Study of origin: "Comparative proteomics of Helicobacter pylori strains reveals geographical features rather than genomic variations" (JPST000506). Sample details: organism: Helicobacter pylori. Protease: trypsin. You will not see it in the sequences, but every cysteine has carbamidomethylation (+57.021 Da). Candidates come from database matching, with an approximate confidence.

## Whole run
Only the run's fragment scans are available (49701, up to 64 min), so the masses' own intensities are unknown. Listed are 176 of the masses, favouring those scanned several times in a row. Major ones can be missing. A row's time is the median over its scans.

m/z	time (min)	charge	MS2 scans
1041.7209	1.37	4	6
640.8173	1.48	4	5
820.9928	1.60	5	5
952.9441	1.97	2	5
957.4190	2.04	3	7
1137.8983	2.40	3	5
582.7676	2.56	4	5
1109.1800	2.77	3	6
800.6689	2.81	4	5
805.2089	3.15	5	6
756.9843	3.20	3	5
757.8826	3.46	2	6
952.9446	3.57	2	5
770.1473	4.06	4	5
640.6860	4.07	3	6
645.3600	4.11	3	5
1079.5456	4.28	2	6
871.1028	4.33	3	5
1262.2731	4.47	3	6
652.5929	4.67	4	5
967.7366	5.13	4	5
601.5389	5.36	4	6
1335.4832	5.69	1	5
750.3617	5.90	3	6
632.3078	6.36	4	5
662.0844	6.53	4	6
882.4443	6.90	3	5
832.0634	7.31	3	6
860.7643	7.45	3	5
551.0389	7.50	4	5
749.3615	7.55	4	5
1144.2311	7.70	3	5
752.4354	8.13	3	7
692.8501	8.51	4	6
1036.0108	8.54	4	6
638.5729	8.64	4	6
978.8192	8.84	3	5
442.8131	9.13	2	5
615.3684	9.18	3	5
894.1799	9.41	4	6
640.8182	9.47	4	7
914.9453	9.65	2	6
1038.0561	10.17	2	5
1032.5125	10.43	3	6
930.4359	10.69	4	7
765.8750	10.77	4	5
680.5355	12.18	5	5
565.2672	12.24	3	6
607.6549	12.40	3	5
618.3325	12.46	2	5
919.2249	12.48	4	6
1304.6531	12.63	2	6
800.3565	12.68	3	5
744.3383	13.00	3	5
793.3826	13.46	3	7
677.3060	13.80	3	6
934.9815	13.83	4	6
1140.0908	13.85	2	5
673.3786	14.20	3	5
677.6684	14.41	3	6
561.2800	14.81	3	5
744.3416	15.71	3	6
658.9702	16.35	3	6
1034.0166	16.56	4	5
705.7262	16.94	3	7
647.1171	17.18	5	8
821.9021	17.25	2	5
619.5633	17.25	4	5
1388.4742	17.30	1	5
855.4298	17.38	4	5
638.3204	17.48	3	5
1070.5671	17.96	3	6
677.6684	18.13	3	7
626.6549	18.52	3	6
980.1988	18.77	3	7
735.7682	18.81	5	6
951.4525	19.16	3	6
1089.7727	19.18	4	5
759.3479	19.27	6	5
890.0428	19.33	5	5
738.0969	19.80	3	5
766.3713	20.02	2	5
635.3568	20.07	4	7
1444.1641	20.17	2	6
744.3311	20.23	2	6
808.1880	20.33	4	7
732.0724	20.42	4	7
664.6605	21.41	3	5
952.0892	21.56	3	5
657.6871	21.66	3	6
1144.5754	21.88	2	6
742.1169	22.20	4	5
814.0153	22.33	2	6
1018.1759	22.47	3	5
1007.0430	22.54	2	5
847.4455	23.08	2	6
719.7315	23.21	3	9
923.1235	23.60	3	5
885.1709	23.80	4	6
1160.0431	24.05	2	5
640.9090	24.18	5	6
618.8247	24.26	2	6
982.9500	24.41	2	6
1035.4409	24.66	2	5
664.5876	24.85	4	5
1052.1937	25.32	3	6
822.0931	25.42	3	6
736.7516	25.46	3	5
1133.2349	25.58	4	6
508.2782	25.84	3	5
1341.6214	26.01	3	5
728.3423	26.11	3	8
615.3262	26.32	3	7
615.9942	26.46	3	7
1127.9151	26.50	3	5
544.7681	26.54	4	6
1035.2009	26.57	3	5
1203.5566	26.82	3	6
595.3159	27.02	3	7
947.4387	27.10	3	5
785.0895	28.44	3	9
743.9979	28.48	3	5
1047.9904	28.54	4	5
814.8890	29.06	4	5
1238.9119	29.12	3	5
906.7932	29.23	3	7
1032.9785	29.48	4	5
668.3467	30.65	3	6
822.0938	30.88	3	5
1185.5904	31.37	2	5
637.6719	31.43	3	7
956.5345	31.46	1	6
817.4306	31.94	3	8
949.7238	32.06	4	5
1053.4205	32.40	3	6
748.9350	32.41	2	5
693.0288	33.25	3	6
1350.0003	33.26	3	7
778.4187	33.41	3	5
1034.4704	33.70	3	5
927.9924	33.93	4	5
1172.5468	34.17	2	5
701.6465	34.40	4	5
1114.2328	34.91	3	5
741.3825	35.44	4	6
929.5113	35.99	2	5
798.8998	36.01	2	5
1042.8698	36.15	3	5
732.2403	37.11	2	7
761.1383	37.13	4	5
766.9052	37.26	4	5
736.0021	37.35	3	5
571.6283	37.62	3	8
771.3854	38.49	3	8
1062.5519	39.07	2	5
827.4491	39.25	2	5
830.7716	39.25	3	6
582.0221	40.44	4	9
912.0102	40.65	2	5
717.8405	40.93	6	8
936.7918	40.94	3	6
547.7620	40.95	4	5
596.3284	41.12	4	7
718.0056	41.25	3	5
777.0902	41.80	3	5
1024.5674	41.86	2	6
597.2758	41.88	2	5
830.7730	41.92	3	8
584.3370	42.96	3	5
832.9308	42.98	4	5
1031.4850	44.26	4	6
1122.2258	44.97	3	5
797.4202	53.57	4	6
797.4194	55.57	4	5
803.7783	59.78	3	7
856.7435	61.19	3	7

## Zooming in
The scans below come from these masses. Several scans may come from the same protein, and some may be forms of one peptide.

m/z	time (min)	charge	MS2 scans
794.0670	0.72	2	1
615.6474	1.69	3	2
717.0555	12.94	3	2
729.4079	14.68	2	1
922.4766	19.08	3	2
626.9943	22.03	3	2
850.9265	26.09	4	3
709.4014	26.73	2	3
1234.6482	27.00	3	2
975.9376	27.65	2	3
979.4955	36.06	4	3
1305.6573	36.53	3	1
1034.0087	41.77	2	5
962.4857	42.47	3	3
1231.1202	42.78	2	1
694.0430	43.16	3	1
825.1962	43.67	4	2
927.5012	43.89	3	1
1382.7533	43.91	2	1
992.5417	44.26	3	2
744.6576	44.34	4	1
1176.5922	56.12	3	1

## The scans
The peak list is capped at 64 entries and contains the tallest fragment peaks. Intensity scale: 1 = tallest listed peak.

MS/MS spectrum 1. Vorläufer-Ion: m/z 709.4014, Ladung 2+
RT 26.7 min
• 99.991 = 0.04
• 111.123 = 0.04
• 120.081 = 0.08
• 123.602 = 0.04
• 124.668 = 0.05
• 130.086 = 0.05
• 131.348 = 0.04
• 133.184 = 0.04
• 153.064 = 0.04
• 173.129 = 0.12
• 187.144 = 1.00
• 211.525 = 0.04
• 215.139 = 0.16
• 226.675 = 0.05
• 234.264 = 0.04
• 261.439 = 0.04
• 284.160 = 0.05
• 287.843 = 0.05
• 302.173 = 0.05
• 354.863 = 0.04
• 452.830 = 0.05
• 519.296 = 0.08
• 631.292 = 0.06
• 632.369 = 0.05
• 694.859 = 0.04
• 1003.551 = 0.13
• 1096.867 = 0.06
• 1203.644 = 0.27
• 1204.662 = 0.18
Shortlist:
1) TLSLEELISWVK | 90%
Annotated peaks: 130.086 y1-NH3, 187.144 a2, 215.139 b2, 284.160 b3-H2O, 302.173 b3, 519.296 y4, 632.369 y5, 1003.551 y8, 1203.644 y10

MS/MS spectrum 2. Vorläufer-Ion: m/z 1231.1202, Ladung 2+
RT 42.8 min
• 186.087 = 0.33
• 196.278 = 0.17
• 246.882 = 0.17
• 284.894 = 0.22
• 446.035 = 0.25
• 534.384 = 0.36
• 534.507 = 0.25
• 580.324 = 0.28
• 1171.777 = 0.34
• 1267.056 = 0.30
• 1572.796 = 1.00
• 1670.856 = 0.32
Shortlist:
1) NAALSLTMSPSVNLDAQELMDIK | 60%
Annotated peaks: 186.087 b2, 1572.796 y14

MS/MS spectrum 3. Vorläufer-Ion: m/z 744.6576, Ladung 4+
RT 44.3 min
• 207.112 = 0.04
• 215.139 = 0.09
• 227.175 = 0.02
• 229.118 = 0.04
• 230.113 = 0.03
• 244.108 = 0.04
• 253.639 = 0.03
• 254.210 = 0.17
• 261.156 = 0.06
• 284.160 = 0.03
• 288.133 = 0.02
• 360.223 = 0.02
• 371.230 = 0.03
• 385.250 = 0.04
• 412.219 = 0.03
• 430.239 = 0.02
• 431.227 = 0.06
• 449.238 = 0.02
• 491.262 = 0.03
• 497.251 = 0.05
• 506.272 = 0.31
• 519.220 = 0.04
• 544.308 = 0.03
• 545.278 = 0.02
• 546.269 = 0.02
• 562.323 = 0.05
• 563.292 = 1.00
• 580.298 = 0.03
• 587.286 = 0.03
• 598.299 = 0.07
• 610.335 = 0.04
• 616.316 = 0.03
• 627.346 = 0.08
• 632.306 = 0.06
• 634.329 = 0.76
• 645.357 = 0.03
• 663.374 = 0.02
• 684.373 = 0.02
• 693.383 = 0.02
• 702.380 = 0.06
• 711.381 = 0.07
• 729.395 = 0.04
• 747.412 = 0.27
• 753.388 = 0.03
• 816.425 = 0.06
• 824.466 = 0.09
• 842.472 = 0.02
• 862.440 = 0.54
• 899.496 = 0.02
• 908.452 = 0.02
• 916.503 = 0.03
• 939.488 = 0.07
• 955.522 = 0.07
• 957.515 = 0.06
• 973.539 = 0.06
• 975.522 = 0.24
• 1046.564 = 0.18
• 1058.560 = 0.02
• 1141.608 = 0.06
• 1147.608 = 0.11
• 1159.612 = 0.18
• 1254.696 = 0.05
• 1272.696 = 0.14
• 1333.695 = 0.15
Shortlist:
1) TLSFLTGPVGWIITGVWTAIDIAGPAYR | 99%
Annotated peaks: 215.139 b2, 227.175 internal II, 229.118 internal ID, 244.108 internal GW, 253.639 y4++, 284.160 b3-H2O, 288.133 internal WT, 371.230 internal ITGV, 431.227 b4-H2O, 449.238 b4, 506.272 y4, 544.308 b5-H2O, 546.269 y5-NH3, 562.323 b5, 563.292 y5, 634.329 y6, 645.357 b6-H2O, 663.374 b6, 702.380 b7-H2O, 747.412 y7, 862.440 y8, 916.503 b9, 955.522 b10-H2O, 957.515 y9-H2O, 973.539 b10, 975.522 y9, 1046.564 y10, 1141.608 b11-H2O, 1147.608 y11, 1159.612 b11, 1254.696 b12-H2O, 1272.696 b12, 1333.695 y12

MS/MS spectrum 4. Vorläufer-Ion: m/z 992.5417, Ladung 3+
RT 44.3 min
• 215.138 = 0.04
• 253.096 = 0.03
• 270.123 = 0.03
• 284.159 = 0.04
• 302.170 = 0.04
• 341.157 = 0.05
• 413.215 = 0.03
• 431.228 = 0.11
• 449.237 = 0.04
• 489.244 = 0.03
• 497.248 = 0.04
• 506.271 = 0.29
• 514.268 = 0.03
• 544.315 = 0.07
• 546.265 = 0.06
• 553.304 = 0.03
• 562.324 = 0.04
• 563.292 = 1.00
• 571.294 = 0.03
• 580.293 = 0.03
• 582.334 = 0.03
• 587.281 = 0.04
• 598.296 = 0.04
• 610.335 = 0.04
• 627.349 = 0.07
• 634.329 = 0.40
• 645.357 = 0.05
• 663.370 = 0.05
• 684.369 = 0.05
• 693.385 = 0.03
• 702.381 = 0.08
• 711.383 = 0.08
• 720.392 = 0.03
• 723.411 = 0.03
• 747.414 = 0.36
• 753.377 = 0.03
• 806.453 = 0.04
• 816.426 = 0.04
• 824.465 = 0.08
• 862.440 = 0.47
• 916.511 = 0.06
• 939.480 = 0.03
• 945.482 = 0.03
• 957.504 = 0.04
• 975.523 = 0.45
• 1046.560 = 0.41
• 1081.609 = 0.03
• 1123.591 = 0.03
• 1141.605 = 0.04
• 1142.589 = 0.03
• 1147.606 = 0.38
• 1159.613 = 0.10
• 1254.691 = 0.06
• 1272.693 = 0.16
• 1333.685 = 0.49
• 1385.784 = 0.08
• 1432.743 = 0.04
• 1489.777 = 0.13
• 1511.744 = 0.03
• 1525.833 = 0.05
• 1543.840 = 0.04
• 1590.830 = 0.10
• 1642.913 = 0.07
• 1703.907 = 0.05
The same neutral mass as scan 3, at another charge and at about the same time. Shared peaks include scan 3's y5, y6, y7, y8, y9, y10, y11 and y12.
Shortlist:
1) TLSFLTGPVGWIITGVWTAIDIAGPAYR | 99%
Annotated peaks: 215.138 b2, 284.159 b3-H2O, 302.170 b3, 431.228 b4-H2O, 449.237 b4, 489.244 y4-NH3, 506.271 y4, 544.315 b5-H2O, 546.265 y5-NH3, 562.324 b5, 563.292 y5, 634.329 y6, 645.357 b6-H2O, 663.370 b6, 702.381 b7-H2O, 720.392 b7, 747.414 y7, 862.440 y8, 916.511 b9, 957.504 y9-H2O, 975.523 y9, 1046.560 y10, 1141.605 b11-H2O, 1147.606 y11, 1159.613 b11, 1254.691 b12-H2O, 1272.693 b12, 1333.685 y12, 1385.784 b13, 1432.743 y13, 1489.777 y14, 1525.833 b15-H2O, 1543.840 b15, 1590.830 y15, 1642.913 b16, 1703.907 y16

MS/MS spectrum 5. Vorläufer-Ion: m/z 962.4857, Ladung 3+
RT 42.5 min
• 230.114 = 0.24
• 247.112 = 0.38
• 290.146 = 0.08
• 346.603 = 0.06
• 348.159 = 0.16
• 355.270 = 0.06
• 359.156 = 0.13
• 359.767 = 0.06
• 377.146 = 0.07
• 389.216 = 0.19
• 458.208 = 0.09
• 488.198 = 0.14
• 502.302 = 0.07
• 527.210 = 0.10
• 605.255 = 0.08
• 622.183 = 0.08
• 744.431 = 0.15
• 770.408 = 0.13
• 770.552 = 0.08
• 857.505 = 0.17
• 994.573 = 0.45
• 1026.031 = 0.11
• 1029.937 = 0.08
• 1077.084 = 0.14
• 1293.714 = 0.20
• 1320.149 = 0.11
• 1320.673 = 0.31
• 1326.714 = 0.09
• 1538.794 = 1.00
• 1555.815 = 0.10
Shortlist:
1) VM(ox)TQEETGQTLIGGMGELHLEIIVDR | 90%
Annotated peaks: 230.114 internal TQ, 247.112 b2, 290.146 y2, 348.159 b3, 359.156 internal TQE, 377.146 internal M(ox)TQ, 389.216 y3, 458.208 b4-H2O, 488.198 internal TQEE, 502.302 y4, 605.255 b5, 744.431 y6, 857.505 y7, 994.573 y8, 1293.714 y11, 1320.149 y24++, 1538.794 y14

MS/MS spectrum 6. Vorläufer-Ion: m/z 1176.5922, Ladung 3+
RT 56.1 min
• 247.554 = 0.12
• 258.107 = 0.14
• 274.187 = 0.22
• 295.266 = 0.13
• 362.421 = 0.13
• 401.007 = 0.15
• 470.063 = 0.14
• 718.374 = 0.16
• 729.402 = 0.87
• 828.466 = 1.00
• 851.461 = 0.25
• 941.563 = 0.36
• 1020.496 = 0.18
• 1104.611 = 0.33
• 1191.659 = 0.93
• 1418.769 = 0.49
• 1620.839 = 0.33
Shortlist:
1) FDAASESGFIEAIQTIVQSDGGLSYLVNNAGVVR | 60%
Annotated peaks: 258.107 internal DAA, 274.187 y2, 729.402 y7, 828.466 y8, 941.563 y9, 1104.611 y10, 1191.659 y11, 1418.769 y14, 1620.839 y16

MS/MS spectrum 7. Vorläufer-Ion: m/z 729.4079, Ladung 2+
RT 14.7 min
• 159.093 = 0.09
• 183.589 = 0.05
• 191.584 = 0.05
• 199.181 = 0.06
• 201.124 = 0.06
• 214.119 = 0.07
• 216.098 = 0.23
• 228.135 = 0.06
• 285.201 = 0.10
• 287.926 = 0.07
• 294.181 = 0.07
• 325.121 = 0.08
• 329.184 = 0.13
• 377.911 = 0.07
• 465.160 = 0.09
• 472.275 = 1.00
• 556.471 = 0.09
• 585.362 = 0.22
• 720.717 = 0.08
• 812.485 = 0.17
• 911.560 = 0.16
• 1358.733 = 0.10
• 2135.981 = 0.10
Shortlist:
1) SIVTAIDQAERVR | 90%
Annotated peaks: 201.124 b2, 472.275 b5, 585.362 b6

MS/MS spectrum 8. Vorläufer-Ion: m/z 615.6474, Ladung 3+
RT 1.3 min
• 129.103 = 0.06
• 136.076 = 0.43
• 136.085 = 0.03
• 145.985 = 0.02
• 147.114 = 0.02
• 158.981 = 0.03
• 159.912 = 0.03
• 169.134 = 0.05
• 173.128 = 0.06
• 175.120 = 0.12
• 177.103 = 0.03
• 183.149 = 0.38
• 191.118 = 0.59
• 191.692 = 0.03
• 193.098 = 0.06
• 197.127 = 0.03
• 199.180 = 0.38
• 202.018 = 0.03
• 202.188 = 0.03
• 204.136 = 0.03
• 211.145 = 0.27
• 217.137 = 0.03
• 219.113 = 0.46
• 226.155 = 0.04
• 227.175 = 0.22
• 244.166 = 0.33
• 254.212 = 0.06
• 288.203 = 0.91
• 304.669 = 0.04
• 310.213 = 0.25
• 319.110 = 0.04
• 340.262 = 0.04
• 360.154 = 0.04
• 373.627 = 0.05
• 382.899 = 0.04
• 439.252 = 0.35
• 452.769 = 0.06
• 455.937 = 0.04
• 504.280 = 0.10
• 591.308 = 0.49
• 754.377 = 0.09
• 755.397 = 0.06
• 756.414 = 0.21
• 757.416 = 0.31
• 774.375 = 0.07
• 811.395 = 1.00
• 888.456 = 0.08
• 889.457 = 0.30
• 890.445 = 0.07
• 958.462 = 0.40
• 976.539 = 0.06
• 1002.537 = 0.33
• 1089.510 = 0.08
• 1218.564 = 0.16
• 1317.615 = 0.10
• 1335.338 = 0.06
Shortlist:
1) AFVPLVEMFGYSTDLR | 99%
Annotated peaks: 136.076 Y immonium, 169.134 internal VP-CO, 175.120 y1, 183.149 internal PL-CO, 191.118 a2, 197.127 internal VP, 211.145 internal PL, 219.113 b2, 288.203 y2, 310.213 internal VPL, 439.252 internal PLVE, 504.280 y4, 591.308 y5, 754.377 y6, 811.395 y7, 958.462 y8, 1089.510 y9, 1218.564 y10, 1317.615 y11

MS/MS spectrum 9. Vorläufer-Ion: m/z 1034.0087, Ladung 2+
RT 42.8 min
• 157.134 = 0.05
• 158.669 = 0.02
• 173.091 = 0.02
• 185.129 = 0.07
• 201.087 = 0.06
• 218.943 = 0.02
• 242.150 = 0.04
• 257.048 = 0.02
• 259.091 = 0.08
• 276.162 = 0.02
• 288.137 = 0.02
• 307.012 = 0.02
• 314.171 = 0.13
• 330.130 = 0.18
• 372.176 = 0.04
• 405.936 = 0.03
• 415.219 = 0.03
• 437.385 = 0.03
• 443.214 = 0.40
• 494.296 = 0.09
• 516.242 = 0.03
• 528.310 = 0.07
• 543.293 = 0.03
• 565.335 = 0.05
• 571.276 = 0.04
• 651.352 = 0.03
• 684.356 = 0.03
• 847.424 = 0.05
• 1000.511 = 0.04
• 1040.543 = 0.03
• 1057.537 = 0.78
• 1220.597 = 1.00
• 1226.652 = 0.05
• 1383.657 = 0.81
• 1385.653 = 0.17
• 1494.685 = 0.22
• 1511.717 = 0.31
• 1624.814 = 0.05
Shortlist:
1) IAEELQYYGSNSFASFIK | 99%
Annotated peaks: 157.134 a2, 173.091 internal AE-CO, 185.129 b2, 201.087 internal AE, 242.150 internal LQ, 259.091 internal EE, 314.171 b3, 330.130 internal AEE, 372.176 internal EEL, 415.219 a4, 443.214 b4, 494.296 y4, 565.335 y5, 684.356 b6, 847.424 b7, 1000.511 y9, 1057.537 y10, 1220.597 y11, 1383.657 y12, 1494.685 y13-NH3, 1511.717 y13, 1624.814 y14

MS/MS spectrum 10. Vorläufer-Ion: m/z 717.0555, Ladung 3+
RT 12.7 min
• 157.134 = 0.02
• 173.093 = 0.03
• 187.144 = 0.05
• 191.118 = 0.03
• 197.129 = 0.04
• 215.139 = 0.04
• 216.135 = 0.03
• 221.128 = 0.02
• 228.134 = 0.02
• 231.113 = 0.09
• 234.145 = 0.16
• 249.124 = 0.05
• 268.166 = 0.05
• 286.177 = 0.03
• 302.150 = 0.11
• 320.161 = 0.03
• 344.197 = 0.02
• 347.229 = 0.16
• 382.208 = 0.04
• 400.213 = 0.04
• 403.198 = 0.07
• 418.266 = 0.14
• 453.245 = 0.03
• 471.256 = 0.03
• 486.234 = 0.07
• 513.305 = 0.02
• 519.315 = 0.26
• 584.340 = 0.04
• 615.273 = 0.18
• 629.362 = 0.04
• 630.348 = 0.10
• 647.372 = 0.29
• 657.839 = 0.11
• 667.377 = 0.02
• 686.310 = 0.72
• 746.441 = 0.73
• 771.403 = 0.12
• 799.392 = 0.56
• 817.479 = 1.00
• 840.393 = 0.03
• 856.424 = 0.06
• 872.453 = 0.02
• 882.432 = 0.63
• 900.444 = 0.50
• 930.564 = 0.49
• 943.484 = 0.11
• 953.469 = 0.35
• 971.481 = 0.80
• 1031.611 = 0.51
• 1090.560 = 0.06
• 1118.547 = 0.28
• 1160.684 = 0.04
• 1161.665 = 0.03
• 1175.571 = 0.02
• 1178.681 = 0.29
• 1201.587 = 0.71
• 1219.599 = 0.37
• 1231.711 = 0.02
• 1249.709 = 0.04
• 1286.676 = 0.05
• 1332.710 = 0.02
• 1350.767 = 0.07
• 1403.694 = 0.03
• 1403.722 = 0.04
Shortlist: no reliable match

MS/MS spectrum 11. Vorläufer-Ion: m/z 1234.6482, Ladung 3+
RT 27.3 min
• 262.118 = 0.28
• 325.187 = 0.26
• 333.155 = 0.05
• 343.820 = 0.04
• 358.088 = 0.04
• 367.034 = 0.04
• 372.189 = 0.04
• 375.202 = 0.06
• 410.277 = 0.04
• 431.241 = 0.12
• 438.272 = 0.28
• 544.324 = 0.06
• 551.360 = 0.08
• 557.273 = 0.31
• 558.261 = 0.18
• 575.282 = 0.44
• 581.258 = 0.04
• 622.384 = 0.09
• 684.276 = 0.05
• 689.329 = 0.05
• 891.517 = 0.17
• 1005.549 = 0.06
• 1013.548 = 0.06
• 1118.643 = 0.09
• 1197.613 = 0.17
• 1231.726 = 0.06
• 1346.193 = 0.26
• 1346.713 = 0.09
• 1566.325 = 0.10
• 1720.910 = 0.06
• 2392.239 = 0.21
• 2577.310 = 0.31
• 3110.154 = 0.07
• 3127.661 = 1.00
Shortlist:
1) EIFNAPLNIIANPNCSTIQMTQILNPLHLHFK | 90%
Annotated peaks: 262.118 internal FN, 325.187 internal PLN, 333.155 internal FNA, 372.189 b3-H2O, 375.202 internal IFN, 431.241 y3, 438.272 internal PLNI, 544.324 y4, 557.273 b5-H2O, 558.261 b5-NH3, 575.282 b5, 891.517 y7, 1005.549 y8, 1118.643 y9, 1231.726 y10, 2392.239 y20, 2577.310 y22, 3127.661 y27

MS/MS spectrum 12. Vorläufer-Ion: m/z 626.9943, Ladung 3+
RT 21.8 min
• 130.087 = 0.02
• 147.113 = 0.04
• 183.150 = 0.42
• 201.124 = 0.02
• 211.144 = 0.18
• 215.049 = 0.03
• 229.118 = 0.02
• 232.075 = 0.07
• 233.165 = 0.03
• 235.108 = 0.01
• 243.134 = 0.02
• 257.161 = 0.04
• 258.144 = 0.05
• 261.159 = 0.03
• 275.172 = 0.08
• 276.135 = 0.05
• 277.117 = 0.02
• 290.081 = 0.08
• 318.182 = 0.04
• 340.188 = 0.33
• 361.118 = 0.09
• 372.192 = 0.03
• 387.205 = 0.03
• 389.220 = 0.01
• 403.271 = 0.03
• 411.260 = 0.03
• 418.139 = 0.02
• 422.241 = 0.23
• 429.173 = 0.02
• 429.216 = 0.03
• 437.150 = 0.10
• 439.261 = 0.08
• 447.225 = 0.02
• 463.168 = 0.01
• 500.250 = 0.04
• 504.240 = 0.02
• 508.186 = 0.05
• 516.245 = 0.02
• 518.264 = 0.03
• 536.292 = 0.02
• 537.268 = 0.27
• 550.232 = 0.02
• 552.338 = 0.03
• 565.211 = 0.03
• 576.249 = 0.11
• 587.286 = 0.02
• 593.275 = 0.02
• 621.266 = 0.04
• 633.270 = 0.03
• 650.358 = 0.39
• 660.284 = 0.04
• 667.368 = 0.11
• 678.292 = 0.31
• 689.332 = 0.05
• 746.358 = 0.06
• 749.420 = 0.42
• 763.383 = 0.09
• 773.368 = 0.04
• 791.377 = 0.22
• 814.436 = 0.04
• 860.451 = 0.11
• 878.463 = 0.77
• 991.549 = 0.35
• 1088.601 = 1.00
Shortlist:
1) ACEFLGIPLEVLDFQK | 99%
Annotated peaks: 130.087 y1-NH3, 147.113 y1, 183.150 internal IP-CO, 201.124 internal EV-CO, 211.144 internal IP, 229.118 internal EV, 232.075 b2, 233.165 internal FL-CO, 243.134 internal LE, 257.161 y2-H2O, 258.144 y2-NH3, 261.159 internal FL, 275.172 y2, 276.135 internal FQ, 277.117 internal EF, 290.081 internal CE, 318.182 internal FLG, 340.188 internal PLE, 361.118 b3, 422.241 y3, 437.150 internal CEF, 447.225 internal EFLG, 508.186 b4, 536.292 y9-NH3++, 537.268 y4, 550.232 internal CEFL, 552.338 internal PLEVL, 593.275 a5, 621.266 b5, 650.358 y5, 660.284 b6-H2O, 667.368 internal PLEVLD, 678.292 b6, 749.420 y6, 763.383 a7, 773.368 b7-H2O, 791.377 b7, 860.451 y7-H2O, 878.463 y7, 991.549 y8, 1088.601 y9

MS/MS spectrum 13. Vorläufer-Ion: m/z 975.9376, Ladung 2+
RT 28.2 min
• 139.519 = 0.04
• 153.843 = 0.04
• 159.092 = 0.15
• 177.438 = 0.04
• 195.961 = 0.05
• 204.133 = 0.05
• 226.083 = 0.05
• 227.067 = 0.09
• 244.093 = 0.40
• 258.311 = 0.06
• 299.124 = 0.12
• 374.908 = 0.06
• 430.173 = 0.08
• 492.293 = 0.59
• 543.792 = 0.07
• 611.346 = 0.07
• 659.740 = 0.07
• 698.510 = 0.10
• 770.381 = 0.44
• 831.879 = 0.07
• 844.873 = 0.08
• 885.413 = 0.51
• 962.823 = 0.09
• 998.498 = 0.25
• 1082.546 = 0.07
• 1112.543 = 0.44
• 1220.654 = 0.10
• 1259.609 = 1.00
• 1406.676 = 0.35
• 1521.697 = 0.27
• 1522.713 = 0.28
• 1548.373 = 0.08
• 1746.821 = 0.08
Shortlist:
1) DQWDFFNLDYDGFIR | 99%
Annotated peaks: 159.092 W immonium, 226.083 b2-H2O, 227.067 b2-NH3, 244.093 b2, 430.173 b3, 492.293 y4, 770.381 y6, 885.413 y7, 998.498 y8, 1112.543 y9, 1259.609 y10, 1406.676 y11, 1521.697 y12, 1522.713 y12 isotope

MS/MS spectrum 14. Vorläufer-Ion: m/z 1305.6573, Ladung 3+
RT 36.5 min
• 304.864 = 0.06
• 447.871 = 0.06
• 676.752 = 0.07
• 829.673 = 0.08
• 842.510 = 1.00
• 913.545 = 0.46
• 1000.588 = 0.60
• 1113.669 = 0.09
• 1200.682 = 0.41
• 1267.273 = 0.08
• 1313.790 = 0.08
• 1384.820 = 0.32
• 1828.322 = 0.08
Shortlist:
1) ALPNFYAFRPSDAFENTACMQVALSLSAPSGLILSR | 60%
Annotated peaks: 842.510 y8, 913.545 y9, 1000.588 y10, 1113.669 y11, 1200.682 y12, 1313.790 y13, 1384.820 y14

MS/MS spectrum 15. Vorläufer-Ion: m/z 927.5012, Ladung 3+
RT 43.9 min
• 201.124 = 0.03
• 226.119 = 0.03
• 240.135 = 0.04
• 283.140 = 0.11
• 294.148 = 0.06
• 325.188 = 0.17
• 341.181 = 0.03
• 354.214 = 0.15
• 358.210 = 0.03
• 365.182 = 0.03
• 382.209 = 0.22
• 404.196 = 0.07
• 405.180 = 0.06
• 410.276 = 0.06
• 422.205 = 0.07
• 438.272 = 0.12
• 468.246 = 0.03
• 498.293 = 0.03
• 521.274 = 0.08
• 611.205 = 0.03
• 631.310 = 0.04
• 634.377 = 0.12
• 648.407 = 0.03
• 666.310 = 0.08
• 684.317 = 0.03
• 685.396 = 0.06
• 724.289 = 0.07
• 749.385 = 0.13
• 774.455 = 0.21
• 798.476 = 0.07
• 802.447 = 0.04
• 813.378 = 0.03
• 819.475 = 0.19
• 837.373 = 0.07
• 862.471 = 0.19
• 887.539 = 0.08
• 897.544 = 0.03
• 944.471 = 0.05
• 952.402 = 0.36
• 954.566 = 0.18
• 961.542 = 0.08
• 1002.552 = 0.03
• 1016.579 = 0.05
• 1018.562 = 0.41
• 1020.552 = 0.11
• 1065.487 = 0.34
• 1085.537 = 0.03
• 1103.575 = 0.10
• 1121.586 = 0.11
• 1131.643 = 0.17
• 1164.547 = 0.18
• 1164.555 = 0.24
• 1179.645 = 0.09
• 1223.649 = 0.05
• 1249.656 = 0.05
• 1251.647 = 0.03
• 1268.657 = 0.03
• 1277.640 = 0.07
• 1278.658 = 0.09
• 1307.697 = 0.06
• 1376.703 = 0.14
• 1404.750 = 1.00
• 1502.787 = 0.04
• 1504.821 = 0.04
Shortlist:
1) ANPVPINIPIGAEDTFIGVIDLVQM(ox)K | 90%
Annotated peaks: 283.140 b3, 294.148 y2, 325.188 internal PIN, 354.214 a4, 358.210 y3-CH4SO, 365.182 b4-NH3, 382.209 b4, 404.196 y3-H2O, 405.180 y3-NH3, 422.205 y3, 438.272 internal PINI, 468.246 internal PIGAE, 521.274 y4, 648.407 internal PINIPI, 749.385 y6, 798.476 y7-CH4SO, 802.447 b8-NH3, 819.475 b8, 862.471 y7, 897.544 y8-CH4SO, 954.566 y9-CH4SO, 961.542 y8, 1018.562 y9, 1131.643 y10, 1502.787 b15

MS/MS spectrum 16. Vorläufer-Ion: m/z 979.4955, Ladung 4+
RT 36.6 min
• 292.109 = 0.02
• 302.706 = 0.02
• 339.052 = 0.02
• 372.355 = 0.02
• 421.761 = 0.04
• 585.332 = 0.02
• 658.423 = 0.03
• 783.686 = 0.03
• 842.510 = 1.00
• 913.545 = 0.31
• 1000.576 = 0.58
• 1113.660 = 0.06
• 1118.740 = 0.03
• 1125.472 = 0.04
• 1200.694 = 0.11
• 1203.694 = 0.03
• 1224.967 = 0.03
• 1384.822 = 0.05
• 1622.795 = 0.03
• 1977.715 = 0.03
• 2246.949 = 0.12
Shortlist:
1) ALPNFYAFRPSDAFENTACMQVALSLSAPSGLILSR | 60%
Annotated peaks: 421.761 y8++, 658.423 y6, 842.510 y8, 913.545 y9, 1000.576 y10, 1113.660 y11, 1200.694 y12, 1384.822 y14

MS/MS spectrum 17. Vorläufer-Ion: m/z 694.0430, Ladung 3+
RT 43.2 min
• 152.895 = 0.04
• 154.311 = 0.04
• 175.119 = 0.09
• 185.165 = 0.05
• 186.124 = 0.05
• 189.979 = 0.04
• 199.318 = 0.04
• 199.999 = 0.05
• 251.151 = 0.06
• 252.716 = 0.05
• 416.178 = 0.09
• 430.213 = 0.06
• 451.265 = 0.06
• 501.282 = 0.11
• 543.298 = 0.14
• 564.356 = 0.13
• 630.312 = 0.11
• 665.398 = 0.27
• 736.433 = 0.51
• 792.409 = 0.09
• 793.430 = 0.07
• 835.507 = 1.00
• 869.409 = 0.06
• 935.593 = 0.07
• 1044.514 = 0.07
Shortlist:
1) VLCAVSGGVDSTVVATLLYR | 90%
Annotated peaks: 175.119 y1, 185.165 a2, 451.265 y3, 543.298 b5, 564.356 y4, 665.398 y5, 736.433 y6, 835.507 y7

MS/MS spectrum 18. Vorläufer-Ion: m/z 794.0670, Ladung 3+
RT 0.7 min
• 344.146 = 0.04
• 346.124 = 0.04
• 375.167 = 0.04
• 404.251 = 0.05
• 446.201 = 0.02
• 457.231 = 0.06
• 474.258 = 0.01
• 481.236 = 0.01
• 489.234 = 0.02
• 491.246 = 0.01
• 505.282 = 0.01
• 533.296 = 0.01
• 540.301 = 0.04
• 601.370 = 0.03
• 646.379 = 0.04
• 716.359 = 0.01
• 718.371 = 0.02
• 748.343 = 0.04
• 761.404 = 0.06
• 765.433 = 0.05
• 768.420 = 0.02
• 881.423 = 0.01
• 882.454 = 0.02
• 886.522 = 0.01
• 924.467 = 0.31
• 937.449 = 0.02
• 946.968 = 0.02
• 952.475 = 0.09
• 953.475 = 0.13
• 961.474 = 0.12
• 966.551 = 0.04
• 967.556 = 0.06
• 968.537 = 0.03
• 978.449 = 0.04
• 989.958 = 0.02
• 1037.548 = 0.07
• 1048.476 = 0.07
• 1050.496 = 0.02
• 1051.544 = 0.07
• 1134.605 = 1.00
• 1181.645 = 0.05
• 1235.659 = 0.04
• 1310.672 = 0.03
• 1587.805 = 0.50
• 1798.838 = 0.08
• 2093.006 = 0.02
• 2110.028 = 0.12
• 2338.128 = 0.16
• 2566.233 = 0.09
Shortlist:
1) VWQAFCVLLNVNSVGVMGDNR picked at isotope +2 | 45%
2) NYPASSSPKQTLYIDPVDEKK | 5%
Annotated peaks for the leading candidate: 748.343 y7, 1048.476 y10, 2093.006 y19

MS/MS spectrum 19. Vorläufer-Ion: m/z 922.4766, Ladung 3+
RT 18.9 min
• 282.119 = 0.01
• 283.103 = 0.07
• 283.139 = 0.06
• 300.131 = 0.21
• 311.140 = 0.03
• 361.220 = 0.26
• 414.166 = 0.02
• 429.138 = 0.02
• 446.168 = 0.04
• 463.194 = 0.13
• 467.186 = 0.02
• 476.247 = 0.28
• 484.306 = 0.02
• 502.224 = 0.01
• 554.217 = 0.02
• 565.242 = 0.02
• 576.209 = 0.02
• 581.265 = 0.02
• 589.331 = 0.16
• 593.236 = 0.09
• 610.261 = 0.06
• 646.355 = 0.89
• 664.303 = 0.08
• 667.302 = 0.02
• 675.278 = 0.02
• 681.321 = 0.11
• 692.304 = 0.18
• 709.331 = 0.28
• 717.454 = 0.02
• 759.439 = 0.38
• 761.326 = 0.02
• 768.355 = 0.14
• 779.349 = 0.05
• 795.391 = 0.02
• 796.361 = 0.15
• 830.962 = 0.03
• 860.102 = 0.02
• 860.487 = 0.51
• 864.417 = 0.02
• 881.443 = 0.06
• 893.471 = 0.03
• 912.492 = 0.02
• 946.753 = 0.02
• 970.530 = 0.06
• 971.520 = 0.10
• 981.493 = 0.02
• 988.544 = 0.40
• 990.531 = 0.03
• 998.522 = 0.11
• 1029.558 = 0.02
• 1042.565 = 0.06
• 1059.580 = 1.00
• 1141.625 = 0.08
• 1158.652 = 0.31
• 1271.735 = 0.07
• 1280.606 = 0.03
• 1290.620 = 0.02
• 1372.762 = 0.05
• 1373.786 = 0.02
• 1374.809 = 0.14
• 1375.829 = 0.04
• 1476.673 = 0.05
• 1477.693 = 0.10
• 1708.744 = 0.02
Shortlist:
1) NGQYFVSPDNGTLTLVAQTLGIDSVR | 99%
Annotated peaks: 282.119 b3-H2O, 283.103 b3-NH3, 300.131 b3, 311.140 internal YF, 361.220 y3, 414.166 internal SPDN, 446.168 b4-NH3, 463.194 b4, 476.247 y4, 589.331 y5, 593.236 b5-NH3, 610.261 b5, 646.355 y6, 692.304 b6-NH3, 709.331 b6, 759.439 y7, 796.361 b7, 860.487 y8, 970.530 y9-H2O, 971.520 y9-NH3, 988.544 y9, 1059.580 y10, 1141.625 y11-NH3, 1158.652 y11, 1271.735 y12, 1476.673 b14-H2O

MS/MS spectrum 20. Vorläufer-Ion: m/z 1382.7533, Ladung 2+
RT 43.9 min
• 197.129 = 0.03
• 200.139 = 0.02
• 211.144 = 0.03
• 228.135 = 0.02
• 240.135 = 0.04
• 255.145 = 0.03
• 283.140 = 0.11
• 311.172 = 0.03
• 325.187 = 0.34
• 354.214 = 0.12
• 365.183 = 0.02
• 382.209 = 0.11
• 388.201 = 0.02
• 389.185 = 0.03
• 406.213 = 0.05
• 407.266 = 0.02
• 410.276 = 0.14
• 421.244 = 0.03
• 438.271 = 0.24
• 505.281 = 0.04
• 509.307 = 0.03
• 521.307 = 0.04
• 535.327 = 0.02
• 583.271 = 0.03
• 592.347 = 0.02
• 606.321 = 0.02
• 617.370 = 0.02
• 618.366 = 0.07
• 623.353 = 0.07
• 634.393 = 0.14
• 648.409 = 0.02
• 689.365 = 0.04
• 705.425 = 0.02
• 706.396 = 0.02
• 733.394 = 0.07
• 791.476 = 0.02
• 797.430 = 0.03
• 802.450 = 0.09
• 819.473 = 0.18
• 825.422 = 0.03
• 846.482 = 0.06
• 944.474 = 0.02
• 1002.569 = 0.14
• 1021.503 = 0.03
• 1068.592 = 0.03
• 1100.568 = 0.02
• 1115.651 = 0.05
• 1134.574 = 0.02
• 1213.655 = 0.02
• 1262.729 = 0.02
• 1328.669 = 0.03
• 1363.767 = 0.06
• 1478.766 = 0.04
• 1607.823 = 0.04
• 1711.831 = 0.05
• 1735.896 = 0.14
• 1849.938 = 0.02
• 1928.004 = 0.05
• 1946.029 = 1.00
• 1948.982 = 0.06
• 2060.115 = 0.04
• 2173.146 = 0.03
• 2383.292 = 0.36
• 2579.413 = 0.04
Compared with scan 15, this peptide measures about 15.99 Da lighter. Shared peaks include that scan's b3, b4 and b8. Shifted by that mass: that scan's y3 to 406.213, y4 to 505.281, y6 to 733.394, y7 to 846.482, y9 to 1002.569.
Shortlist:
1) ANPVPINIPIGAEDTFIGVIDLVQMK | 99%
Annotated peaks: 197.129 internal PV, 200.139 internal IN-CO, 211.144 internal PI, 228.135 internal IN, 255.145 a3, 283.140 b3, 311.172 internal NPV, 325.187 internal PIN, 354.214 a4, 365.183 b4-NH3, 382.209 b4, 388.201 y3-H2O, 389.185 y3-NH3, 406.213 y3, 407.266 internal PVPI, 438.271 internal PINI, 505.281 y4, 521.307 internal PVPIN, 535.327 internal PINIP, 583.271 internal PIGAED, 592.347 b6, 618.366 y5, 634.393 internal PVPINI, 648.409 internal PINIPI, 689.365 b7-NH3, 706.396 b7, 733.394 y6, 791.476 a8, 802.450 b8-NH3, 819.473 b8, 846.482 y7, 1002.569 y9, 1115.651 y10, 1262.729 y11, 1363.767 y12, 1607.823 y14, 1735.896 y16, 1928.004 y18-H2O, 1946.029 y18, 2173.146 y20, 2383.292 y22, 2579.413 y24

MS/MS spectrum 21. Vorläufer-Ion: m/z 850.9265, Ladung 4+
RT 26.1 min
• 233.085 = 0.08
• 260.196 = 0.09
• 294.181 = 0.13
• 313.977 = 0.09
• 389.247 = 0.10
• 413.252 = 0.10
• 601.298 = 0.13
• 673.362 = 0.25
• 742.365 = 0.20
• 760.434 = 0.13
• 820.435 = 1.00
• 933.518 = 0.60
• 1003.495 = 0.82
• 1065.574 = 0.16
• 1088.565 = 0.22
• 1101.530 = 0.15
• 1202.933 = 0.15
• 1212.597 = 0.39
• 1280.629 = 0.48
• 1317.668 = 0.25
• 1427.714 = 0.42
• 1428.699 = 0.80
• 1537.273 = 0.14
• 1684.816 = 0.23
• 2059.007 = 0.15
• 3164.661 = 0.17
Shortlist:
1) KQGVLNM(ox)DTPLTTAETASVFSEMLFFEHLK | 90%
Annotated peaks: 260.196 y2, 413.252 b4, 673.362 y5, 820.435 y6, 933.518 y7, 1003.495 b9, 1280.629 y10, 1427.714 y11, 1684.816 y14

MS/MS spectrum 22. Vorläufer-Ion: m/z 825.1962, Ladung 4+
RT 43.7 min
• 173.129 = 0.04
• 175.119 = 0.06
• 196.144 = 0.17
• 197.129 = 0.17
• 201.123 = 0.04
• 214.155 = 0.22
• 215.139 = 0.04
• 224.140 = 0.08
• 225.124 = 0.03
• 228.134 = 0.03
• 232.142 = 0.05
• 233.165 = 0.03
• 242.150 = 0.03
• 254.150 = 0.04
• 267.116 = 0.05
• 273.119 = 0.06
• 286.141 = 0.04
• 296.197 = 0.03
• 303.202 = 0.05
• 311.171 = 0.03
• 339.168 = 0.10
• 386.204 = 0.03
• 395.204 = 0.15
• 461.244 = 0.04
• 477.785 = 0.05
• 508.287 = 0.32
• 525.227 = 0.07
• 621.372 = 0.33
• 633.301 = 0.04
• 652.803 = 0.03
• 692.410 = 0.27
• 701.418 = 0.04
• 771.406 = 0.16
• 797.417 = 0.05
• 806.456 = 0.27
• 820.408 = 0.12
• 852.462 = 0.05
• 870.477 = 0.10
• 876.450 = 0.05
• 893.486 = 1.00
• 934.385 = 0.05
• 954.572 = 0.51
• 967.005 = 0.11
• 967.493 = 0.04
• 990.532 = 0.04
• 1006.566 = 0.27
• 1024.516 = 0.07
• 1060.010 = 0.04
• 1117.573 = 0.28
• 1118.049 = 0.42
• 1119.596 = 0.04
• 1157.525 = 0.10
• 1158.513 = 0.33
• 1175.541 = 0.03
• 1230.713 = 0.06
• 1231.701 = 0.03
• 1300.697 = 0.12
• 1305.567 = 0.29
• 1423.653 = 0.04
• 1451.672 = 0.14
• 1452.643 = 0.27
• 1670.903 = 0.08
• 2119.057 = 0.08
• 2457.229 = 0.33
Shortlist:
1) VTIM(ox)PNVVIGEGVEIGENSLIYPGVVIADGVK | 90%
Annotated peaks: 173.129 a2, 201.123 b2, 296.197 b3-H2O, 303.202 y3, 461.244 b4, 477.785 y10++, 701.418 y7, 771.406 b7, 852.462 b8-H2O, 870.477 b8, 954.572 y10, 1230.713 y12

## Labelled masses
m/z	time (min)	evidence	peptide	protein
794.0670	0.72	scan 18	VWQAFCVLLNVNSVGVMGDNR picked at isotope +2 (only a guess)	guaA, if the peptide is right
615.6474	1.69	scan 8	AFVPLVEMFGYSTDLR	fusA
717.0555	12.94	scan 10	unlabelled	-
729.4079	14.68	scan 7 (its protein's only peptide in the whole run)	SIVTAIDQAERVR	Uncharacterized protein (A0A1A9HCG4) (rests on one peptide)
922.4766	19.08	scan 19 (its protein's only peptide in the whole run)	NGQYFVSPDNGTLTLVAQTLGIDSVR	S-adenosyl-l-methionine hydroxide adenosyltransferase family protein (A0AAE7APB3) (rests on one peptide)
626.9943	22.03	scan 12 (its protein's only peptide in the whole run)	ACEFLGIPLEVLDFQK	mnmA (rests on one peptide)
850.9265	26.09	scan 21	KQGVLNM(ox)DTPLTTAETASVFSEMLFFEHLK	M3 family oligoendopeptidase (A0A7K1NZH6)
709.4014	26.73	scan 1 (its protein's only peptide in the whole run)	TLSLEELISWVK	Succinyldiaminopimelate transaminase (A0AAE7PJJ4) (rests on one peptide)
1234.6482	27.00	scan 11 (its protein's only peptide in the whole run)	EIFNAPLNIIANPNCSTIQMTQILNPLHLHFK	asd (rests on one peptide)
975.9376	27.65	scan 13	DQWDFFNLDYDGFIR	metG
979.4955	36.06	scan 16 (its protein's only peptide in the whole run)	ALPNFYAFRPSDAFENTACMQVALSLSAPSGLILSR (uncertain)	a variant or close relative of Transketolase (A0A1A9HAM5), if the peptide is right (rests on one peptide)
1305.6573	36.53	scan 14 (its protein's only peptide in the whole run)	ALPNFYAFRPSDAFENTACMQVALSLSAPSGLILSR (uncertain)	a variant or close relative of Transketolase (A0A1A9HAM5), if the peptide is right (rests on one peptide)
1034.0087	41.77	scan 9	IAEELQYYGSNSFASFIK	HP_1588 (or a close relative)
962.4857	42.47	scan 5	VM(ox)TQEETGQTLIGGMGELHLEIIVDR	fusA
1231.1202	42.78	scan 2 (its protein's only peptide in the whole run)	NAALSLTMSPSVNLDAQELMDIK (uncertain)	a variant or close relative of rplA, if the peptide is right (rests on one peptide)
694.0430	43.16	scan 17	VLCAVSGGVDSTVVATLLYR	guaA
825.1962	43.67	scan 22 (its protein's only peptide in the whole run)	VTIM(ox)PNVVIGEGVEIGENSLIYPGVVIADGVK	lpxD (rests on one peptide)
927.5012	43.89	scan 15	ANPVPINIPIGAEDTFIGVIDLVQM(ox)K	fusA
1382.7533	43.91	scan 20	ANPVPINIPIGAEDTFIGVIDLVQMK	fusA
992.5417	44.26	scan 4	TLSFLTGPVGWIITGVWTAIDIAGPAYR	HP_1588 (or a close relative)
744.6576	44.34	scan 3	TLSFLTGPVGWIITGVWTAIDIAGPAYR	HP_1588 (or a close relative)
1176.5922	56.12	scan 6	FDAASESGFIEAIQTIVQSDGGLSYLVNNAGVVR (uncertain)	a variant or close relative of fabG, if the peptide is right

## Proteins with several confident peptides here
- Scans 3, 4 and 9: 2 peptides of UPF0174 protein HP_1588 (HP_1588, O26107). These scans cover residues 61-78 and 195-222 of its 253 residues. Each could also come from a close relative.
- Scans 5, 8, 15 and 20: 3 peptides of Elongation factor G (fusA, P56002). These scans cover residues 157-182, 439-464 and 644-659 of its 692 residues.